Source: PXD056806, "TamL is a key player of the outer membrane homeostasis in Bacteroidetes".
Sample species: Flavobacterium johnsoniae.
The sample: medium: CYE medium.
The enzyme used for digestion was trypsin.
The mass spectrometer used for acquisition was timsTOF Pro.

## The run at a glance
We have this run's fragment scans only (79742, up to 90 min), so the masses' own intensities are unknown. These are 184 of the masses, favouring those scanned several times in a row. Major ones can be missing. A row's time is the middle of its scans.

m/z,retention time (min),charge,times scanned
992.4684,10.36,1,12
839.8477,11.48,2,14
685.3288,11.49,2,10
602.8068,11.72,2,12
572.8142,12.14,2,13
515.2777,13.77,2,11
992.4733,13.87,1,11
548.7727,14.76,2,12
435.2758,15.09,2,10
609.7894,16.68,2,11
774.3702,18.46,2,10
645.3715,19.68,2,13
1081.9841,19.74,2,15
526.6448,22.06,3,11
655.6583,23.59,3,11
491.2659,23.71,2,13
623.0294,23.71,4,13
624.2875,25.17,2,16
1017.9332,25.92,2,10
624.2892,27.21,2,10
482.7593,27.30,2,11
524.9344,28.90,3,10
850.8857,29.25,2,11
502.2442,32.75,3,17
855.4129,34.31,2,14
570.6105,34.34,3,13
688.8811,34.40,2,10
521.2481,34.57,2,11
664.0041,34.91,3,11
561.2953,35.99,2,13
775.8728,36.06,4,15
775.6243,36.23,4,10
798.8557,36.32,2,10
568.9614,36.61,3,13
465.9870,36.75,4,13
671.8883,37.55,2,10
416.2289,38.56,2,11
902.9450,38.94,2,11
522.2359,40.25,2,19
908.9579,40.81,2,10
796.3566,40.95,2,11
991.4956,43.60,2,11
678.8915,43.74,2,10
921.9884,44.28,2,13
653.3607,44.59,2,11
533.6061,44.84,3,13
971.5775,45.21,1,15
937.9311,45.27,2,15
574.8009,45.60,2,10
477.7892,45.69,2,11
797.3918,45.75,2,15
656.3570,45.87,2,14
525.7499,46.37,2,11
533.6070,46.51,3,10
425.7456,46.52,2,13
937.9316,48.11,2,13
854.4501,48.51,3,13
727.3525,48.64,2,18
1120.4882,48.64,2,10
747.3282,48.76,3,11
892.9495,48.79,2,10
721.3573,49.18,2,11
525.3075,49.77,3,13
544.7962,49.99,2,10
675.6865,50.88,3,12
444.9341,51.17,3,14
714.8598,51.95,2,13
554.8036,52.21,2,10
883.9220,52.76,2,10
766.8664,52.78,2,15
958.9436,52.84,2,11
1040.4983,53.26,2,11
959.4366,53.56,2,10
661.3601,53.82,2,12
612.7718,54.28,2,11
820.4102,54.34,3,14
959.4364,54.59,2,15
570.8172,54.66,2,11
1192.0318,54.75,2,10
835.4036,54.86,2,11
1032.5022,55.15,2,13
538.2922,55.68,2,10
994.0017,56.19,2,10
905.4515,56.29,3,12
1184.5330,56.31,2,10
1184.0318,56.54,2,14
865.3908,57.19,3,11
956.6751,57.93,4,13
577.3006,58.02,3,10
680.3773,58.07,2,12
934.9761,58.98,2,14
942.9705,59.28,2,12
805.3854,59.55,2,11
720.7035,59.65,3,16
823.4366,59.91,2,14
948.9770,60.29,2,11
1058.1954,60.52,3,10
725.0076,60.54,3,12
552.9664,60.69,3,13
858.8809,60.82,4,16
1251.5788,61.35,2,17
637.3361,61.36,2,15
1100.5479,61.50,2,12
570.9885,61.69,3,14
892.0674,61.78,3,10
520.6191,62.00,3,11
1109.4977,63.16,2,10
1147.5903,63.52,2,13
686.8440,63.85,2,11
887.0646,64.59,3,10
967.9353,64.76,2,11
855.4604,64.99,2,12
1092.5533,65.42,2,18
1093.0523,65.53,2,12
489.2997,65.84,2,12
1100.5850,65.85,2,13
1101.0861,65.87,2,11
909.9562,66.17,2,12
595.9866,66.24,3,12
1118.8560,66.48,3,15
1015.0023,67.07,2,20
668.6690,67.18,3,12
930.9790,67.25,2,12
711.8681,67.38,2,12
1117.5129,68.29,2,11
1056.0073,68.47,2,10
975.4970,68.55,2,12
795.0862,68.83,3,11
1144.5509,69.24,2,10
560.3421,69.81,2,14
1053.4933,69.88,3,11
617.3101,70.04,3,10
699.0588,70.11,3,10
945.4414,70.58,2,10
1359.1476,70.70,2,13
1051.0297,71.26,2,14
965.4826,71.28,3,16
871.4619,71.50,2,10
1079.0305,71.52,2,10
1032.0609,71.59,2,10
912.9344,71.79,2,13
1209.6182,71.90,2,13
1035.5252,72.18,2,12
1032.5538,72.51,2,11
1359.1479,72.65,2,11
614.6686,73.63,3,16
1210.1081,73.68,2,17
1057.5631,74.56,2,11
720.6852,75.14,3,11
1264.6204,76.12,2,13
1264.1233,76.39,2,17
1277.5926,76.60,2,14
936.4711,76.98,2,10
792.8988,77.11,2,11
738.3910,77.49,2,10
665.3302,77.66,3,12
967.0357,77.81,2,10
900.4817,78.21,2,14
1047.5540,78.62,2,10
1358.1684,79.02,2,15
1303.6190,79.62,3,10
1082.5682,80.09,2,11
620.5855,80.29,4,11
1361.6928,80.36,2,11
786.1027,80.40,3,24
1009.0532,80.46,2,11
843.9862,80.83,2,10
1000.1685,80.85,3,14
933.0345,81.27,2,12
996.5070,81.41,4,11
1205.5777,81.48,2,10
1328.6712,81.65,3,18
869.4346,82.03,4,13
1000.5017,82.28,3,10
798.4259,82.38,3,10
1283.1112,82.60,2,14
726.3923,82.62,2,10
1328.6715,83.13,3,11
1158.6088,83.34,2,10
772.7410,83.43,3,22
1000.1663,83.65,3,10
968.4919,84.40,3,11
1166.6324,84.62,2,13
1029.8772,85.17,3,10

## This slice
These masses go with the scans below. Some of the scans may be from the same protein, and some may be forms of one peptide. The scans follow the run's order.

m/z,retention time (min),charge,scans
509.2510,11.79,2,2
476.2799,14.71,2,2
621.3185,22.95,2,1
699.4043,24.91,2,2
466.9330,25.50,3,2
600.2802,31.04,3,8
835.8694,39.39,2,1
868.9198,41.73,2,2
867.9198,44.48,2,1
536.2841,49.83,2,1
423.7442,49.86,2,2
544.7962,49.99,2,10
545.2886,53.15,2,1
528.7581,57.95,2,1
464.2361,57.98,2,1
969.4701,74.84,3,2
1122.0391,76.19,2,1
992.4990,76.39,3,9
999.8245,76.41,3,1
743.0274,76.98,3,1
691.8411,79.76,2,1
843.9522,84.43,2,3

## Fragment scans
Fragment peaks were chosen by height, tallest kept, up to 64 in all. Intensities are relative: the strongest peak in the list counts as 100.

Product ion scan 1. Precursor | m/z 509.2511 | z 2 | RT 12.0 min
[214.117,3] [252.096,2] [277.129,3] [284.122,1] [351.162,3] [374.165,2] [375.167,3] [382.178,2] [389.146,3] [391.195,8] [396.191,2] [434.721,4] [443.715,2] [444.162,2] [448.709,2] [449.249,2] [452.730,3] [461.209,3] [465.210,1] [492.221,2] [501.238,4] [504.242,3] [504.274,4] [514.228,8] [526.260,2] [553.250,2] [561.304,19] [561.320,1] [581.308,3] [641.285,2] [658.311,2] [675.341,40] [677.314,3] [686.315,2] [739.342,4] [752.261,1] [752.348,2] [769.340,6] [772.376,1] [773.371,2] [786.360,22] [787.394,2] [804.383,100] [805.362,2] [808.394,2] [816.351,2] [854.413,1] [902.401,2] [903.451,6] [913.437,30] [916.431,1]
Ions assigned: 391.20 -> y3 +SER, 504.27 -> y4 +I, 561.30 -> y5 +G, 675.34 -> y6 +N, 804.38 -> y7 +E, 903.45 -> y8 +V, 214.12 -> b2 +NV, 514.23 -> b5 +ENG, 374.17 -> y3-NH3, 658.31 -> y6-NH3, 786.36 -> y7-H2O, 443.72 -> y8-NH3++
Suggested sequence: NVENGISER, 0.99

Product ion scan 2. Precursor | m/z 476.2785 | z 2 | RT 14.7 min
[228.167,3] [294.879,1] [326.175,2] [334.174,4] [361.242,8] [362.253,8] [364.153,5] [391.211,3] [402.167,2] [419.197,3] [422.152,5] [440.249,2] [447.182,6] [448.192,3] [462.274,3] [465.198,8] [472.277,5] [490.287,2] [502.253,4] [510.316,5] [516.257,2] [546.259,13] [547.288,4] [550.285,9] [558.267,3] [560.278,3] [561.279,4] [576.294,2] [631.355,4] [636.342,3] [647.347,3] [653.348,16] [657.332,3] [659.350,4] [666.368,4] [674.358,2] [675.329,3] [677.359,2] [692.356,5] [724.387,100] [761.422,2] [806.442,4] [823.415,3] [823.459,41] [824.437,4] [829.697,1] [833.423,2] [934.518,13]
Ions assigned: 361.24 -> y3 +LTK, 490.29 -> y4 +E, 724.39 -> y6 +SF, 823.46 -> y7 +V, 228.17 -> b2 +KV, 462.27 -> b4 +SF, 472.28 -> y4-H2O, 806.44 -> y7-NH3, 334.17 -> internal VSF, 364.15 -> internal SFE
Suggested sequence: KVSFELTK, 0.90; alternatively KVSFETLK, 0.05
Two adjacent residues could be the other way round.

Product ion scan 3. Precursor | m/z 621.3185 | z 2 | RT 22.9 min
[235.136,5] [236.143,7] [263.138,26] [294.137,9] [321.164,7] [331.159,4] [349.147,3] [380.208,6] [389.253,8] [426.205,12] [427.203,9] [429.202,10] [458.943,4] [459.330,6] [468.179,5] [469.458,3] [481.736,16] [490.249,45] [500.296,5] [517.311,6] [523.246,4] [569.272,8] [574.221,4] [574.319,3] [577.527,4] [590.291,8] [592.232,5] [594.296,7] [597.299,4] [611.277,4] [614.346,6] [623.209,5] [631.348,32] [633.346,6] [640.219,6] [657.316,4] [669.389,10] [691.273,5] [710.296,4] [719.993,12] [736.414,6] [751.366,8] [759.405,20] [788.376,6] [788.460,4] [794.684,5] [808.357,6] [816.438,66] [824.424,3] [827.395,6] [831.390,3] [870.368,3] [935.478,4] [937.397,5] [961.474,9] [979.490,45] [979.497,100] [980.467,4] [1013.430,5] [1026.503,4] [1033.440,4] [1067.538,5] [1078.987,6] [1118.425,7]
Ions assigned: 389.25 -> y3 +TIR, 517.31 -> y4 +Q, 631.35 -> y5 +N, 759.41 -> y6 +Q, 380.21 -> y6++, 816.44 -> y7 +G, 979.50 -> y8 +Y, 490.25 -> y8++, 263.14 -> b2 +YV, 426.21 -> b3 +Y, 611.28 -> b5 +GQ, 961.47 -> y8-H2O, 481.74 -> y8-NH3++, 937.40 -> b8-NH3, 349.15 -> internal YGQ
Suggested sequence: YVYGQNQTIR, 0.99

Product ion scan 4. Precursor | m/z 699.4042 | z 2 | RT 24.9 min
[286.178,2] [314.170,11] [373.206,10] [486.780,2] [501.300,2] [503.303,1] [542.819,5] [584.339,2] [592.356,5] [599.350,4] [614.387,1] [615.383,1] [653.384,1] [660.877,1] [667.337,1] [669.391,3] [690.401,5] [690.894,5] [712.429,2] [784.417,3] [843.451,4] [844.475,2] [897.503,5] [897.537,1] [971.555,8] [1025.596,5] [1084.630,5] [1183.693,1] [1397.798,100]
Ions assigned: 373.21 -> y3 +PEK, 501.30 -> y4 +K, 614.39 -> y5 +L, 843.45 -> y7 +ND, 971.56 -> y8 +K, 1084.63 -> y9 +I, 542.82 -> y9++, 1183.69 -> y10 +V, 592.36 -> y10++, 314.17 -> b3 +DVV, 669.39 -> b6 +IKN, 784.42 -> b7 +D, 897.50 -> b8 +L, 1025.60 -> b9 +K, 286.18 -> a3, 690.40 -> precursor-H2O++, 690.89 -> precursor-NH3++, 1397.80 -> precursor
Suggested sequence: DVVIKNDLKPEK, 0.99

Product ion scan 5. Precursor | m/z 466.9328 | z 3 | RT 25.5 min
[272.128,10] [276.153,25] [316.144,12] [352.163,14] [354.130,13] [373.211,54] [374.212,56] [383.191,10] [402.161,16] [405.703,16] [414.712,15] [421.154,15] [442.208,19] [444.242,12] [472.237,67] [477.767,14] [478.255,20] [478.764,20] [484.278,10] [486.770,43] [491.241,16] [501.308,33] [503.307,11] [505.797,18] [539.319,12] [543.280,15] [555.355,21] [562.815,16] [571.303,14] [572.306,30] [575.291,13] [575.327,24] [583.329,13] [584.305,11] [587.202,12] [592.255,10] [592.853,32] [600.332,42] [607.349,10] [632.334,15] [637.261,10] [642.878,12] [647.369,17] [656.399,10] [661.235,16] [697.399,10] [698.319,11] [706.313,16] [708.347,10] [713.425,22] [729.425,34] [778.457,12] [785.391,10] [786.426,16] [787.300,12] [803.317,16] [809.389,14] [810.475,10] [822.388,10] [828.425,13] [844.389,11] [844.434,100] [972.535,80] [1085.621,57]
Relative to scan 4, this peptide measures about 0.98 Da heavier. Recurring here: scan 4's y3 and y4. Shifted by that mass, divided by the ion's charge: scan 4's b7 to 785.39, y7 to 844.43, y8 to 972.54, y9 to 1085.62, y10++ to 592.85.
Ions assigned: 276.15 -> y2 +EK, 373.21 -> y3 +P, 501.31 -> y4 +K, 729.43 -> y6 +DL, 844.43 -> y7 +N[Deamidated], 972.54 -> y8 +K, 486.77 -> y8++, 1085.62 -> y9 +I, 592.85 -> y10++ +V, 555.36 -> b5, 785.39 -> b7 +N[Deamidated]D, 484.28 -> y4-NH3, 477.77 -> y8-H2O++, 478.26 -> y8-NH3++, 472.24 -> internal IKN[Deamidated]D
Suggested sequence: DVVIKN[Deamidated]DLKPEK, 0.98

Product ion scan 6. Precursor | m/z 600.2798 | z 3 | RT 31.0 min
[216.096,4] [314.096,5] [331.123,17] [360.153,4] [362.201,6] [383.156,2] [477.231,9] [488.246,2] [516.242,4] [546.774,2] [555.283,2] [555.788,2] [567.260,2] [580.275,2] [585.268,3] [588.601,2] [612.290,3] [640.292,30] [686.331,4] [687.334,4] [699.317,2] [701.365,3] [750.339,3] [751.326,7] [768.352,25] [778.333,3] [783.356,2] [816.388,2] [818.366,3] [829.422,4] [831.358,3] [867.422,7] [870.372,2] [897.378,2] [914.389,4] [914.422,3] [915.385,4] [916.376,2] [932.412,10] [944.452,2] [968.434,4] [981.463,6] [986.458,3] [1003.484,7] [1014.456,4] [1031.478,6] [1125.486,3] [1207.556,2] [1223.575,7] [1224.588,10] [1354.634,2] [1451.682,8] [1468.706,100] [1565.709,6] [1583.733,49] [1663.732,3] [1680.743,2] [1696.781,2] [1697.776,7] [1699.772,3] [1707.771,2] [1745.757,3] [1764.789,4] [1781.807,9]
Ions assigned: 362.20 -> y4, 477.23 -> y5 +D, 640.29 -> y6 +Y, 768.35 -> y7 +Q, 867.42 -> y8 +V, 981.46 -> y9 +N, 555.28 -> y10++ +K, 1224.59 -> y11 +D, 686.33 -> y12++ +F, 1468.71 -> y13 +P, 1583.73 -> y14 +D, 1697.78 -> y15 +N, 216.10 -> b2 +TN, 331.12 -> b3 +D, 818.37 -> b7, 932.41 -> b8 +N, 1031.48 -> b9 +V, 516.24 -> b9++, 580.28 -> b10++ +Q, 750.34 -> y7-H2O, 751.33 -> y7-NH3, 546.77 -> y10-NH3++, 1207.56 -> y11-NH3, 1354.63 -> y12-NH3, 1451.68 -> y13-NH3, 1565.71 -> y14-H2O, 783.36 -> y14-H2O++, 1680.74 -> y15-NH3, 314.10 -> b3-NH3, 914.39 -> b8-H2O, 915.39 -> b8-NH3, 1014.46 -> b9-NH3, 1003.48 -> a9, 360.15 -> internal DPF, 701.37 -> internal PFDKNV, 555.79 -> y10++ isotope
Suggested sequence: TNDPFDKNVQYDSAGK, 0.99

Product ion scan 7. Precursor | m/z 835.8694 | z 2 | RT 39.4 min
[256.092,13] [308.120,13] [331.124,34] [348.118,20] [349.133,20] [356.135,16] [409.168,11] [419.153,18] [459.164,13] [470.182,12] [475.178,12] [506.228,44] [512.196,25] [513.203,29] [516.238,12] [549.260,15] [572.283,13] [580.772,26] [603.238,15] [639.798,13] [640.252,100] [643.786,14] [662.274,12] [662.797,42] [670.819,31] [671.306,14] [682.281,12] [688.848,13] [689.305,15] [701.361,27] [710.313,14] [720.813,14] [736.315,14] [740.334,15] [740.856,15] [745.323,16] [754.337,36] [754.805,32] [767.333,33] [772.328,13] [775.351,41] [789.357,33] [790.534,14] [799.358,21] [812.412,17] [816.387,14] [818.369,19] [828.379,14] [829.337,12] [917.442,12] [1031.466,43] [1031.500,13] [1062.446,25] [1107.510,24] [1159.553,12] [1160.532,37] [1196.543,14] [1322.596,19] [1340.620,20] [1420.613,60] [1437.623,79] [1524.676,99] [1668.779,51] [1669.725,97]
Relative to scan 6, the neutral mass is about 128.09 Da lighter. Recurring here: scan 6's b3, b7, b9 and b9++. Moved by the same mass: scan 6's y5 to 349.13 (y4 here), y6 to 512.20 (y5 here), y7 to 640.25 (y6 here), y13 to 1340.62 (y12 here).
Ions assigned: 349.13 -> y4, 512.20 -> y5 +Y, 640.25 -> y6 +Q, 1340.62 -> y12, 670.82 -> y12++, 331.12 -> b3 +TND, 818.37 -> b7, 1031.47 -> b9 +NV, 516.24 -> b9++, 1159.55 -> b10 +Q, 1322.60 -> b11 +Y, 1437.62 -> b12 +D, 1524.68 -> b13 +S, 1420.61 -> b12-NH3, 710.31 -> b12-H2O++, 789.36 -> b14-H2O++, 475.18 -> internal DPFD, 701.36 -> internal PFDKNV
Suggested sequence: TNDPFDKNVQYDSAG, 0.99

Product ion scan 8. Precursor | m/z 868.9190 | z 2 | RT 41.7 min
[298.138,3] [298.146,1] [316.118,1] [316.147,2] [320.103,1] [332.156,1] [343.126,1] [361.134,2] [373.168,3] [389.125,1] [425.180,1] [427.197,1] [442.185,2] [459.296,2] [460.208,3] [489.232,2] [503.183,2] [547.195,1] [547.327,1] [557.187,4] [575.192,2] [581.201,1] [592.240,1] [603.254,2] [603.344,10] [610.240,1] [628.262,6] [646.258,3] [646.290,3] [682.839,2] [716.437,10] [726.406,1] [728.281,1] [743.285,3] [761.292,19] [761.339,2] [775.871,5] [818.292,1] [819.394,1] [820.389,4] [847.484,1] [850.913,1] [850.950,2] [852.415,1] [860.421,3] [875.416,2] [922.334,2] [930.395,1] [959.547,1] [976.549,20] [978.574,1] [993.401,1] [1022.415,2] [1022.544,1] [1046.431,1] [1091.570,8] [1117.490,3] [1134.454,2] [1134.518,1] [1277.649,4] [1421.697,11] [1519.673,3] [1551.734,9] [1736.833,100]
Ions assigned: 459.30 -> y4, 603.34 -> y6 +GS, 716.44 -> y7 +L, 976.55 -> y9 +PY, 1091.57 -> y10 +D, 1277.65 -> y12 +GE, 682.84 -> y13++ +S, 1421.70 -> y14 +G, 775.87 -> y15++ +E, 819.39 -> y16++ +S, 316.15 -> b3 +VSE, 373.17 -> b4 +G, 460.21 -> b5 +S, 646.26 -> b7 +GE, 761.29 -> b8 +D, 1519.67 -> b15, 298.14 -> b3-H2O, 442.19 -> b5-H2O, 628.26 -> b7-H2O, 743.29 -> b8-H2O, 860.42 -> precursor-NH3++, 1736.83 -> precursor, 361.13 -> internal SEGS, 489.23 -> internal DPYL
Suggested sequence: VSEGSGEDPYLGSQIAK, 0.99

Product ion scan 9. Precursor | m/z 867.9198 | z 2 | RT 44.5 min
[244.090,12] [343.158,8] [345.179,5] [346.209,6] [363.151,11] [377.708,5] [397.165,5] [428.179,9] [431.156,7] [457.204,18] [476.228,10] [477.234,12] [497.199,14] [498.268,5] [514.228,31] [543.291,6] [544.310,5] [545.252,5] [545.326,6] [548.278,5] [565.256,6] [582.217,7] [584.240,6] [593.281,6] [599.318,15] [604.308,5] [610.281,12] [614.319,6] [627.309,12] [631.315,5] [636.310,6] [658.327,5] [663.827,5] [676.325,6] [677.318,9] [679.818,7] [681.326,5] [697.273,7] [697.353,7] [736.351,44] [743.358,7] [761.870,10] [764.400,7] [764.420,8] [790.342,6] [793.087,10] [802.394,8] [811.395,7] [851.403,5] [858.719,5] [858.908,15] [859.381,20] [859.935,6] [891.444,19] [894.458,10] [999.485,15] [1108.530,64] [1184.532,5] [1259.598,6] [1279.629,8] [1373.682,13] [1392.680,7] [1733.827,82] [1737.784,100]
Relative to scan 1, this peptide measures about 717.34 Da heavier. The peaks in common include that scan's b5. Shifted by that mass: that scan's y3 to 1108.53 (y9 here), y6 to 1392.68 (y12 here).
Ions assigned: 363.15 -> y3 +TEN, 476.23 -> y4 +L, 736.35 -> y6 +PY, 1108.53 -> y9 +SER, 1392.68 -> y12 +NGI, 343.16 -> b3 +NVE, 457.20 -> b4 +N, 514.23 -> b5 +G, 627.31 -> b6 +I, 999.49 -> b9 +SER, 1259.60 -> b11 +PY, 244.09 -> y2-H2O, 497.20 -> b5-NH3, 610.28 -> b6-NH3, 599.32 -> a6, 858.91 -> precursor-H2O++
Suggested sequence: NVENGISERPYLTEN, 0.99

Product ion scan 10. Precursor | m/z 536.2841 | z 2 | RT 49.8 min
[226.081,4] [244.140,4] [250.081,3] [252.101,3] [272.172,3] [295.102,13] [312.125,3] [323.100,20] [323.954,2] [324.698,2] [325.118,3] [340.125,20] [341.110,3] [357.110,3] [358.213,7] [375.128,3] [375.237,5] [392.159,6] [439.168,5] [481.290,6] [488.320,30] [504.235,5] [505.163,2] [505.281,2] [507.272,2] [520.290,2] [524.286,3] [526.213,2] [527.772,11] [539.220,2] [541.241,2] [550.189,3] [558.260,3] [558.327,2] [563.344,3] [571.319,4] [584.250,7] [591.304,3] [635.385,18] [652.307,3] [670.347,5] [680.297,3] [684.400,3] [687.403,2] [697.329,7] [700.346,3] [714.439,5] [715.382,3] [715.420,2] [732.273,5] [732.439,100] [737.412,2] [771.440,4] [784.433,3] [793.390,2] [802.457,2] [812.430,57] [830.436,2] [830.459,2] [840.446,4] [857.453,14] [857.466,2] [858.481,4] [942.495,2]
Ions assigned: 375.24 -> y3 +ISR, 488.32 -> y4 +L, 635.39 -> y5 +F, 732.44 -> y6 +P, 226.08 -> b2 +[Gln->pyro-Glu]-QN, 340.13 -> b3 +N, 584.25 -> b5 +PF, 697.33 -> b6 +L, 244.14 -> y2-H2O, 358.21 -> y3-NH3, 714.44 -> y6-H2O, 715.42 -> y6-NH3, 323.10 -> b3-NH3, 680.30 -> b6-NH3, 793.39 -> b7-NH3, 312.13 -> a3, 527.77 -> precursor-NH3++, 558.33 -> internal PFLIS
Suggested sequence: [Gln->pyro-Glu]-QNNPFLISR, 0.99

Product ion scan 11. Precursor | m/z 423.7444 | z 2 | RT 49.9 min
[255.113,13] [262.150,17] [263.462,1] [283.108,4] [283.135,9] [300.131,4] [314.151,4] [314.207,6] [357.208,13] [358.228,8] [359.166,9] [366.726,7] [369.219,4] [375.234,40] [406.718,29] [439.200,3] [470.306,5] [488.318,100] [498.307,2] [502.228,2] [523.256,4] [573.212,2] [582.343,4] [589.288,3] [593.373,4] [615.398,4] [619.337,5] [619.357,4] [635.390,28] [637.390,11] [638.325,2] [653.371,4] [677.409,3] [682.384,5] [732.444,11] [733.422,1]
Against scan 10, the neutral mass is about 225.08 Da lighter. Recurring here: that scan's y3, y4, y5 and y6. Shifted by that mass: that scan's b5 to 359.17 (b3 here).
Ions assigned: 262.15 -> y2 +SR, 375.23 -> y3 +I, 488.32 -> y4 +L, 635.39 -> y5 +F, 732.44 -> y6 +P, 366.73 -> y6++, 359.17 -> b3 +NPF, 470.31 -> y4-H2O, 314.21 -> internal LIS
Suggested sequence: NPFLISR, 0.99

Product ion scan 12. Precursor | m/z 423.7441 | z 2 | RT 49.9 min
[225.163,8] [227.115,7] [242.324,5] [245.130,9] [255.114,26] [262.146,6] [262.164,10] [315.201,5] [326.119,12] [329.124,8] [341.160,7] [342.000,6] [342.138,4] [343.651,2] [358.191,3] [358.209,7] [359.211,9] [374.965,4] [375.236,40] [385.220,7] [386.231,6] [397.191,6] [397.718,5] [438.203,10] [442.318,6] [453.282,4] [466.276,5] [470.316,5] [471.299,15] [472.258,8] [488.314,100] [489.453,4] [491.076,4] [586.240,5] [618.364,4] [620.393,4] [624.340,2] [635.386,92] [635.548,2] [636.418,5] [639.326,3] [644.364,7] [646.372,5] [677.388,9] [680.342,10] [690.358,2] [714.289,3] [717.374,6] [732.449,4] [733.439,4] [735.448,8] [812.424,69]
Same precursor as scan 11 and at about the same time. Shared peaks include scan 11's y3, y4, y5 and y6.
Ions assigned: 375.24 -> y3 +ISR, 488.31 -> y4 +L, 635.39 -> y5 +F, 732.45 -> y6 +P, 472.26 -> b4, 358.21 -> y3-NH3, 470.32 -> y4-H2O, 471.30 -> y4-NH3, 618.36 -> y5-NH3, 341.16 -> b3-H2O, 245.13 -> internal PF
Suggested sequence: NPFLISR, 0.98

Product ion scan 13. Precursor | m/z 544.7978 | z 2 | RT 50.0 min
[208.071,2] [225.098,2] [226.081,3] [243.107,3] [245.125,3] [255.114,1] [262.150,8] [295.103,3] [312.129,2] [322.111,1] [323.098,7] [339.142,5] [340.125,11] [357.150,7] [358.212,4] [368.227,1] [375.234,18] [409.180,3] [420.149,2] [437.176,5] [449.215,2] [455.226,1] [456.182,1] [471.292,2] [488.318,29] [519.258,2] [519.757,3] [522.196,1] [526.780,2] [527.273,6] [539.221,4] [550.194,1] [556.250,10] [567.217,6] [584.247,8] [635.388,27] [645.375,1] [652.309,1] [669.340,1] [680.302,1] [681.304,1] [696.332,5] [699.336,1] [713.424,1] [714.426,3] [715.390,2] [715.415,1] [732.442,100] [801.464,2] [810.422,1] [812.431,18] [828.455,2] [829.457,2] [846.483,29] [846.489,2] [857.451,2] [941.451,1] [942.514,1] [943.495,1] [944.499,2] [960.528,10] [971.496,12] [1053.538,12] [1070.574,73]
Compared with scan 10, the neutral mass is about 17.03 Da heavier. Recurring here: that scan's y3, y4, y5 and y6. Moved by the same mass: that scan's b2 to 243.11, b3 to 357.15.
Ions assigned: 262.15 -> y2 +SR, 375.23 -> y3 +I, 488.32 -> y4 +L, 635.39 -> y5 +F, 732.44 -> y6 +P, 846.48 -> y7 +N, 960.53 -> y8 +N, 243.11 -> b2 +QN, 357.15 -> b3 +N, 245.13 -> y2-NH3, 358.21 -> y3-NH3, 471.29 -> y4-NH3, 714.43 -> y6-H2O, 715.42 -> y6-NH3, 829.46 -> y7-NH3, 942.51 -> y8-H2O, 943.50 -> y8-NH3, 225.10 -> b2-H2O, 226.08 -> b2-NH3, 339.14 -> b3-H2O, 340.13 -> b3-NH3, 437.18 -> b4-NH3, 584.25 -> b5-NH3, 810.42 -> b7-NH3
Suggested sequence: QNNPFLISR, 0.99

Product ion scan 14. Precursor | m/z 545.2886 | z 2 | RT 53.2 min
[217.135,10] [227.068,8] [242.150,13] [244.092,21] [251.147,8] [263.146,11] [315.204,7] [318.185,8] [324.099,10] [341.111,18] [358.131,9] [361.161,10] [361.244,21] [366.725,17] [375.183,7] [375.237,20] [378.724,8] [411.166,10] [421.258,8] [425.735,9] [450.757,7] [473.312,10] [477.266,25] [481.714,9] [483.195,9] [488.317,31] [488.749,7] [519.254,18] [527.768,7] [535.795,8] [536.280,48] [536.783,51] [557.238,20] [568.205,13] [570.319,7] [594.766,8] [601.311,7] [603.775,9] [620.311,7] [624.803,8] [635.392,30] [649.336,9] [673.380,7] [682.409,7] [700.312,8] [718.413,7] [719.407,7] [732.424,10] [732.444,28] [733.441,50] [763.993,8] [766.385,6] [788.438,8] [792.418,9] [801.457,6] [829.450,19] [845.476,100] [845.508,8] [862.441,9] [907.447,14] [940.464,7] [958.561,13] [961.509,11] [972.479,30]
Compared with scan 13, the neutral mass is about 0.98 Da heavier. Recurring here: scan 13's y3, y4, y5 and y6. Moved by the same mass: scan 13's b2 to 244.09, b3 to 358.13, y8 to 961.51.
Ions assigned: 375.24 -> y3 +ISR, 488.32 -> y4 +L, 635.39 -> y5 +F, 732.44 -> y6 +P, 366.73 -> y6++, 961.51 -> y8 +N[Deamidated]N, 244.09 -> b2 +QN[Deamidated], 358.13 -> b3 +N, 829.45 -> y7-NH3, 227.07 -> b2-NH3, 341.11 -> b3-NH3, 536.28 -> precursor-H2O++, 536.78 -> precursor-NH3++
Suggested sequence: QN[Deamidated]NPFLISR, 0.90; alternatively Q[Deamidated]NNPFLISR, 0.05
The site of the modification is ambiguous.

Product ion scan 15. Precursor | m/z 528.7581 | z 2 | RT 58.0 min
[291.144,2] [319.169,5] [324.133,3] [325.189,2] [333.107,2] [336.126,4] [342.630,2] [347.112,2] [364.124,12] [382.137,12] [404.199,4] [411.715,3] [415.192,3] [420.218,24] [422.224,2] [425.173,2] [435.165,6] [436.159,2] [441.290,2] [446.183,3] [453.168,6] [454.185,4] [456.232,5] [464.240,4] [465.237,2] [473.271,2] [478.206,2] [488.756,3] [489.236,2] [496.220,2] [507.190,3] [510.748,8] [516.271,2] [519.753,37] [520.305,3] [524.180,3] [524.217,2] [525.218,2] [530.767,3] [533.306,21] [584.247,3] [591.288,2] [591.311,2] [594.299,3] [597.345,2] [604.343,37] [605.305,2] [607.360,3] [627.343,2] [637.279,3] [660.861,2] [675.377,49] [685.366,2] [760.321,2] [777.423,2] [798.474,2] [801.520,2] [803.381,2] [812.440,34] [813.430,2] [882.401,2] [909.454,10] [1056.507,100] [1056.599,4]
Ions assigned: 319.17 -> y3 +GSR, 420.22 -> y4 +T, 533.31 -> y5 +L, 604.34 -> y6 +A, 675.38 -> y7 +A, 812.44 -> y8 +H, 464.24 -> y9++ +D, 382.14 -> b3 +EDH, 453.17 -> b4 +A, 524.22 -> b5 +A, 882.40 -> b9, 516.27 -> y5-NH3, 909.45 -> y9-H2O, 364.12 -> b3-H2O, 435.17 -> b4-H2O, 496.22 -> a5, 519.75 -> precursor-H2O++, 1056.51 -> precursor, 324.13 -> internal DHA
Suggested sequence: EDHAALTGSR, 0.99

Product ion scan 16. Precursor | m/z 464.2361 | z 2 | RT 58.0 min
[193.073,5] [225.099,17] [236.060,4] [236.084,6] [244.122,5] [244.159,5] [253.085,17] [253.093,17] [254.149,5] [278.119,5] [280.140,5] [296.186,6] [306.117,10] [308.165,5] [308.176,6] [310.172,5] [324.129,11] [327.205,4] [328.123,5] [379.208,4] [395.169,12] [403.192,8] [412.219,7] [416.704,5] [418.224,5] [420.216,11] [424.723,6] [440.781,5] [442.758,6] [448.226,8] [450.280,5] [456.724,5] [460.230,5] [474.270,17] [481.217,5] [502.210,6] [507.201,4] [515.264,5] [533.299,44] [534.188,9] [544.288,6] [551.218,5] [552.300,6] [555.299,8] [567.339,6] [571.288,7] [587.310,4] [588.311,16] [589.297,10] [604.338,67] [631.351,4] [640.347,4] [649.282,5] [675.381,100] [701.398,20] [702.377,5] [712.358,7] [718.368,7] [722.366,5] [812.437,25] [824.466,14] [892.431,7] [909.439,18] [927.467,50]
Relative to scan 15, this peptide measures about 129.04 Da lighter. The peaks in common include scan 15's y4, y5, y6, y7 and y8. Shifted by that mass: that scan's b3 to 253.09 (b2 here), b4 to 324.13 (b3 here), b5 to 395.17 (b4 here).
Ions assigned: 420.22 -> y4, 533.30 -> y5 +L, 604.34 -> y6 +A, 675.38 -> y7 +A, 812.44 -> y8 +H, 253.09 -> b2 +DH, 324.13 -> b3 +A, 395.17 -> b4 +A, 403.19 -> y4-NH3, 587.31 -> y6-NH3, 306.12 -> b3-H2O, 225.10 -> a2, 927.47 -> precursor, 280.14 -> internal HAA
Suggested sequence: DHAALTGSR, 0.99

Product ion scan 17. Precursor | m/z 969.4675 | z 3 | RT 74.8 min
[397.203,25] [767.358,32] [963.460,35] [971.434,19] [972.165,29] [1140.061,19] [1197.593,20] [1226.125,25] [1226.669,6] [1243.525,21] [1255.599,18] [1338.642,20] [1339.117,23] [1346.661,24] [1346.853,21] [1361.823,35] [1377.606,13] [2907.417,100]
Ions assigned: 397.20 -> y3 +SYK, 767.36 -> y13++, 1140.06 -> y19++, 1255.60 -> b22++, 1338.64 -> y23-NH3++, 963.46 -> precursor-H2O+++
Suggested sequence: NVEN[Deamidated]GISERPYLTENFTGTWSISYK, 0.30; alternatively N[Deamidated]VENGISERPYLTENFTGTWSISYK, 0.20; alternatively NVENGISERPYLTENFTGTWSISYK picked at isotope +1, 0.05
Either deamidation, or the instrument picked a heavier isotope.

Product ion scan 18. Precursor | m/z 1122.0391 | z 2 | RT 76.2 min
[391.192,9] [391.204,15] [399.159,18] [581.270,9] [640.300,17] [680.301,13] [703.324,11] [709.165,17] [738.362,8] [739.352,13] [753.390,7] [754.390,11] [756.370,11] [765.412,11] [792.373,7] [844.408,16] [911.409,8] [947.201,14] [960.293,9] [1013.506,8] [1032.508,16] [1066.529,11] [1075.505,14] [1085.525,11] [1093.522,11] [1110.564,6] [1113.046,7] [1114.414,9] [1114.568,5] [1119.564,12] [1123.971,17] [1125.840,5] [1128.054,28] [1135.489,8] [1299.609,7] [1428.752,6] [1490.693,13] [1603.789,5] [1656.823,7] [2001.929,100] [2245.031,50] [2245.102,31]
Ions assigned: 391.20 -> y3 +PM[Oxidation]K, 1490.69 -> y13, 1603.79 -> y14 +L, 2001.93 -> y17 +PWD, 640.30 -> b5, 753.39 -> b6 +L, 1113.05 -> precursor-H2O++
Suggested sequence: IQPWDLSIDYTGNVYSPM[Oxidation]K, 0.60

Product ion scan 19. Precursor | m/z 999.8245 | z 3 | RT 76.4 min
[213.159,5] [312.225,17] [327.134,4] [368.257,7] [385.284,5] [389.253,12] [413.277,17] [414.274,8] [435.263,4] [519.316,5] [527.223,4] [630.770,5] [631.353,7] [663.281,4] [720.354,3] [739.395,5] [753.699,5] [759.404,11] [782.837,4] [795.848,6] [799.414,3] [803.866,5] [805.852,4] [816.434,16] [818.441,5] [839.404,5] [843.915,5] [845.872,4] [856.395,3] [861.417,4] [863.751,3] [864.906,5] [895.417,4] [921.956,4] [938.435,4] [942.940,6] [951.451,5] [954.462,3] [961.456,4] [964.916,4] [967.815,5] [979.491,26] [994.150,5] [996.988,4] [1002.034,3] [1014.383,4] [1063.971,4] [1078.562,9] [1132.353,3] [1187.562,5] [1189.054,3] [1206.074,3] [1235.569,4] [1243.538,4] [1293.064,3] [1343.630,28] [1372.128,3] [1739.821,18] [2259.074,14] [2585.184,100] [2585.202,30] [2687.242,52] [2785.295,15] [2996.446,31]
Ions assigned: 389.25 -> y3 +TIR, 631.35 -> y5 +NQ, 759.40 -> y6 +Q, 816.43 -> y7 +G, 979.49 -> y8 +Y, 1078.56 -> y9 +V, 2259.07 -> y19, 2585.18 -> y22 +PDN, 1343.63 -> y23++ +T, 2785.30 -> y24 +V, 213.16 -> b2 +VL, 312.23 -> b3 +V, 413.28 -> b4 +T, 739.40 -> b7 +PDN, 799.41 -> y7-NH3, 1235.57 -> y21-H2O++, 818.44 -> b8-H2O, 1739.82 -> b16-NH3, 994.15 -> precursor-NH3+++
Suggested sequence: VLVTPDNPYGLTFDTTYVYGQNQTIR plus a sodium ion in place of a proton (+21.982 Da), site not determined, 0.40

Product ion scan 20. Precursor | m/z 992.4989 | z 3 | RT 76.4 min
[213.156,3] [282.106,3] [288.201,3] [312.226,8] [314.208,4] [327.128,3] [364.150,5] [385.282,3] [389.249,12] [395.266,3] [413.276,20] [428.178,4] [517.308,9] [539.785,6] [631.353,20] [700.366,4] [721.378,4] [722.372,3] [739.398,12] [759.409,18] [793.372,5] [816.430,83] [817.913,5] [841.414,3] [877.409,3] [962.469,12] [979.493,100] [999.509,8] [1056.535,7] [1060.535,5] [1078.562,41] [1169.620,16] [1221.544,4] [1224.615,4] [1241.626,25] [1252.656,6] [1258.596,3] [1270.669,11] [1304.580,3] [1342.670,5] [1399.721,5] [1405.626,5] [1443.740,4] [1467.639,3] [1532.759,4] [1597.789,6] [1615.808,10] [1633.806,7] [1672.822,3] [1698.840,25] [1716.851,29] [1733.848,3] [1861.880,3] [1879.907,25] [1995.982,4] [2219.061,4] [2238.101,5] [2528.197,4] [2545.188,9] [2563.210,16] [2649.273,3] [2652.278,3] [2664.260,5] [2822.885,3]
Compared with scan 3, this peptide measures about 1733.85 Da heavier. Shared peaks include scan 3's y3, y4, y5, y6, y7 and y8.
Ions assigned: 288.20 -> y2 +IR, 389.25 -> y3 +T, 517.31 -> y4 +Q, 631.35 -> y5 +N, 759.41 -> y6 +Q, 816.43 -> y7 +G, 979.49 -> y8 +Y, 1078.56 -> y9 +V, 539.79 -> y9++, 1241.63 -> y10 +Y, 1342.67 -> y11 +T, 2563.21 -> y22, 2664.26 -> y23 +T, 213.16 -> b2 +VL, 312.23 -> b3 +V, 413.28 -> b4 +T, 739.40 -> b7 +PDN, 999.51 -> b9 +PY, 1056.54 -> b10 +G, 1169.62 -> b11 +L, 1270.67 -> b12 +T, 1532.76 -> b14 +FD, 1633.81 -> b15 +T, 962.47 -> y8-NH3, 2219.06 -> y19-H2O, 2545.19 -> y22-H2O, 395.27 -> b4-H2O, 1252.66 -> b12-H2O, 1399.72 -> b13-H2O, 1615.81 -> b15-H2O, 1716.85 -> b16-H2O, 1879.91 -> b17-H2O, 385.28 -> a4, 314.21 -> internal LVT, 327.13 -> internal PDN, 364.15 -> internal TFD, 428.18 -> internal TPDN
Suggested sequence: VLVTPDNPYGLTFDTTYVYGQNQTIR, 0.99

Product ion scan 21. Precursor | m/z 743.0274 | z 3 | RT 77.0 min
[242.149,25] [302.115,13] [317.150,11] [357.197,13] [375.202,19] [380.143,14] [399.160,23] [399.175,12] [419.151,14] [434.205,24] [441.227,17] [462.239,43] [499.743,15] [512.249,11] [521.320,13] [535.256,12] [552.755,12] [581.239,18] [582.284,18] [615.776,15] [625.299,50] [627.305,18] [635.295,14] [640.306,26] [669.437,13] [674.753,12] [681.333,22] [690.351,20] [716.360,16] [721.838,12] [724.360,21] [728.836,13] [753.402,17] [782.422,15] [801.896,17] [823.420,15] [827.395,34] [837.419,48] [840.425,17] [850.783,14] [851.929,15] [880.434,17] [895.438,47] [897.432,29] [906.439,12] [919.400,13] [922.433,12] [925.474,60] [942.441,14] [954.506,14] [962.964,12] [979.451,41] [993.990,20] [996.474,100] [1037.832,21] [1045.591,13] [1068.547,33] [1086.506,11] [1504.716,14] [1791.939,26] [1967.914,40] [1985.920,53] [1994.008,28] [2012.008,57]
Ions assigned: 375.20 -> y3 +PMK, 462.24 -> y4 +S, 625.30 -> y5 +Y, 724.36 -> y6 +V, 895.44 -> y8 +GN, 996.47 -> y9 +T, 1985.92 -> y17, 242.15 -> b2 +IQ, 640.31 -> b5 +PWD, 753.40 -> b6 +L, 840.43 -> b7 +S, 1068.55 -> b9 +ID, 357.20 -> y3-H2O, 979.45 -> y9-NH3, 728.84 -> y13-H2O++, 1967.91 -> y17-H2O, 380.14 -> internal DYT, 434.21 -> internal GNVY, 512.25 -> internal PWDL
Suggested sequence: IQPWDLSIDYTGNVYSPMK, 0.99

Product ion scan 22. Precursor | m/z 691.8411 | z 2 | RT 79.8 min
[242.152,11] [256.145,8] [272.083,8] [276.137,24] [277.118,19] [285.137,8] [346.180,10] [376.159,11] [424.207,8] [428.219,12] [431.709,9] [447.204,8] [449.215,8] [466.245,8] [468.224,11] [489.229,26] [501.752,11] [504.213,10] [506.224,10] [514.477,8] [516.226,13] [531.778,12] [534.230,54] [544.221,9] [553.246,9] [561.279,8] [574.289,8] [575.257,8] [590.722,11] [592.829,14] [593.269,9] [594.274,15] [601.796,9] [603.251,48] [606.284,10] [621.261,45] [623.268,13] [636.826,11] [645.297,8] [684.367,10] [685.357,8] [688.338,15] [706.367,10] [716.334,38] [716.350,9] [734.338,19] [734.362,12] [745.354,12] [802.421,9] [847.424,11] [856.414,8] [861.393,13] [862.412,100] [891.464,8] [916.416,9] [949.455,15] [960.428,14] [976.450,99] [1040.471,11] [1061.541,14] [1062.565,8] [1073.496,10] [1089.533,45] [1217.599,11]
Ions assigned: 534.23 -> b4, 621.26 -> b5 +S, 734.36 -> b6 +I, 862.41 -> b7 +Q, 976.45 -> b8 +N, 1089.53 -> b9 +I, 1217.60 -> b10 +Q, 277.12 -> y2-NH3, 516.23 -> b4-H2O, 603.25 -> b5-H2O, 716.33 -> b6-H2O, 593.27 -> a5, 1061.54 -> a9, 447.20 -> internal PWY
Suggested sequence: SPWYSIQNIQF, 0.98

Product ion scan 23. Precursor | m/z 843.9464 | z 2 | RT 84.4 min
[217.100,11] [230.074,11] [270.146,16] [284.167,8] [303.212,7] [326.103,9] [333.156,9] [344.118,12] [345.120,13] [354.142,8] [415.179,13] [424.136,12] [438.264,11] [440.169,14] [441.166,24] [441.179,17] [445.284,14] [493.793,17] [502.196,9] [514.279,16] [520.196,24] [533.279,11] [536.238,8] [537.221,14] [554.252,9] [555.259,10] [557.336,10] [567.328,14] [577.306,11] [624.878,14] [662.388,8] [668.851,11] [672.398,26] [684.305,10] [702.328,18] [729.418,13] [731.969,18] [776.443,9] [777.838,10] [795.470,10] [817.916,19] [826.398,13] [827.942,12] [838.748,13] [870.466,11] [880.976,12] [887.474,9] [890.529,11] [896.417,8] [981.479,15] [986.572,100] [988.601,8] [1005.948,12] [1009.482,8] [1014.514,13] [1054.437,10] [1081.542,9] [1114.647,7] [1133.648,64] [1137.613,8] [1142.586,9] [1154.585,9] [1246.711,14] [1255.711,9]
Ions assigned: 662.39 -> y5, 776.44 -> y6 +N, 986.57 -> y8 +PL, 493.79 -> y8++, 1133.65 -> y9 +F, 567.33 -> y9++, 1246.71 -> y10 +I, 672.40 -> y11++ +P, 729.42 -> y12++ +N, 230.07 -> b2 +DN, 344.12 -> b3 +N, 441.18 -> b4 +P, 554.25 -> b5 +I, 326.10 -> b3-H2O, 536.24 -> b5-H2O, 537.22 -> b5-NH3, 684.31 -> b6-NH3
Suggested sequence: DNNPIFPLNLFQVR, 0.99

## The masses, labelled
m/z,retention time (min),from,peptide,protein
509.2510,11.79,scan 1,NVENGISER,"TonB-dependent receptor, plug (A5FLE9)"
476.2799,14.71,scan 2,KVSFELTK,Periplasmic beta-glucosidase (A0A1M5M5I3)
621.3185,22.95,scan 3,YVYGQNQTIR,"TonB-dependent receptor, plug (A5FLE9)"
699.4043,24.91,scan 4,DVVIKNDLKPEK,"TonB-dependent receptor, plug (A5FLE9)"
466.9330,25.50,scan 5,DVVIKN[Deamidated]DLKPEK,"TonB-dependent receptor, plug (A5FLE9)"
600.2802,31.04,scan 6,TNDPFDKNVQYDSAGK,"TonB-dependent receptor, plug (A5FLE9)"
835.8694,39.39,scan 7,TNDPFDKNVQYDSAG,"TonB-dependent receptor, plug (A5FLE9)"
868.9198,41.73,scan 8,VSEGSGEDPYLGSQIAK,Periplasmic beta-glucosidase (A0A1M5M5I3)
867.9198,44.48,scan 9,NVENGISERPYLTEN,"TonB-dependent receptor, plug (A5FLE9)"
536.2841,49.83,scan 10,[Gln->pyro-Glu]-QNNPFLISR,"TonB-dependent receptor, plug (A5FLE9)"
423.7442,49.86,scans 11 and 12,NPFLISR,"TonB-dependent receptor, plug (A5FLE9)"
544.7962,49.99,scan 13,QNNPFLISR,"TonB-dependent receptor, plug (A5FLE9)"
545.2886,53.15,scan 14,QN[Deamidated]NPFLISR (site uncertain),"TonB-dependent receptor, plug (A5FLE9)"
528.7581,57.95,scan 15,EDHAALTGSR,"TonB-dependent receptor, plug (A5FLE9)"
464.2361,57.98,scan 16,DHAALTGSR,"TonB-dependent receptor, plug (A5FLE9)"
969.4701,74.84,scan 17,NVEN[Deamidated]GISERPYLTENFTGTWSISYK (only a guess),"TonB-dependent receptor, plug (A5FLE9), if the peptide is right"
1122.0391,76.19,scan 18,IQPWDLSIDYTGNVYSPM[Oxidation]K (uncertain),"TonB-dependent receptor, plug (A5FLE9), if the peptide is right"
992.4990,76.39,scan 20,VLVTPDNPYGLTFDTTYVYGQNQTIR,"TonB-dependent receptor, plug (A5FLE9)"
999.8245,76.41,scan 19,VLVTPDNPYGLTFDTTYVYGQNQTIR + a sodium ion in place of a proton (+21.982 Da) (site open) (only a guess),"TonB-dependent receptor, plug (A5FLE9), if the peptide is right"
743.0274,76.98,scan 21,IQPWDLSIDYTGNVYSPMK,"TonB-dependent receptor, plug (A5FLE9)"
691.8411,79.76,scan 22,SPWYSIQNIQF,"TonB-dependent receptor, plug (A5FLE9)"
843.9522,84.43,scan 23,DNNPIFPLNLFQVR,"Drug resistance transporter, EmrB/QacA subfamily (A0A1M5J2Y9)"

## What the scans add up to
- Scans 1, 3, 4, 5, 6, 7, 9, 10, 11, 12, 13, 14, 15, 16, 20, 21 and 22: 13 peptides of TonB-dependent receptor, plug (Fjoh_0928, A5FLE9). These scans cover residues 493-514, 599-613, 624-642, 656-666 and 690-740 of its 750 residues. Scans 17, 18 and 19 may belong here too.
- Scans 2 and 8: 2 peptides of Periplasmic beta-glucosidase (SAMN05444388_10454, A0A1M5M5I3). These scans cover residues 172-188 and 759-766 of its 766 residues.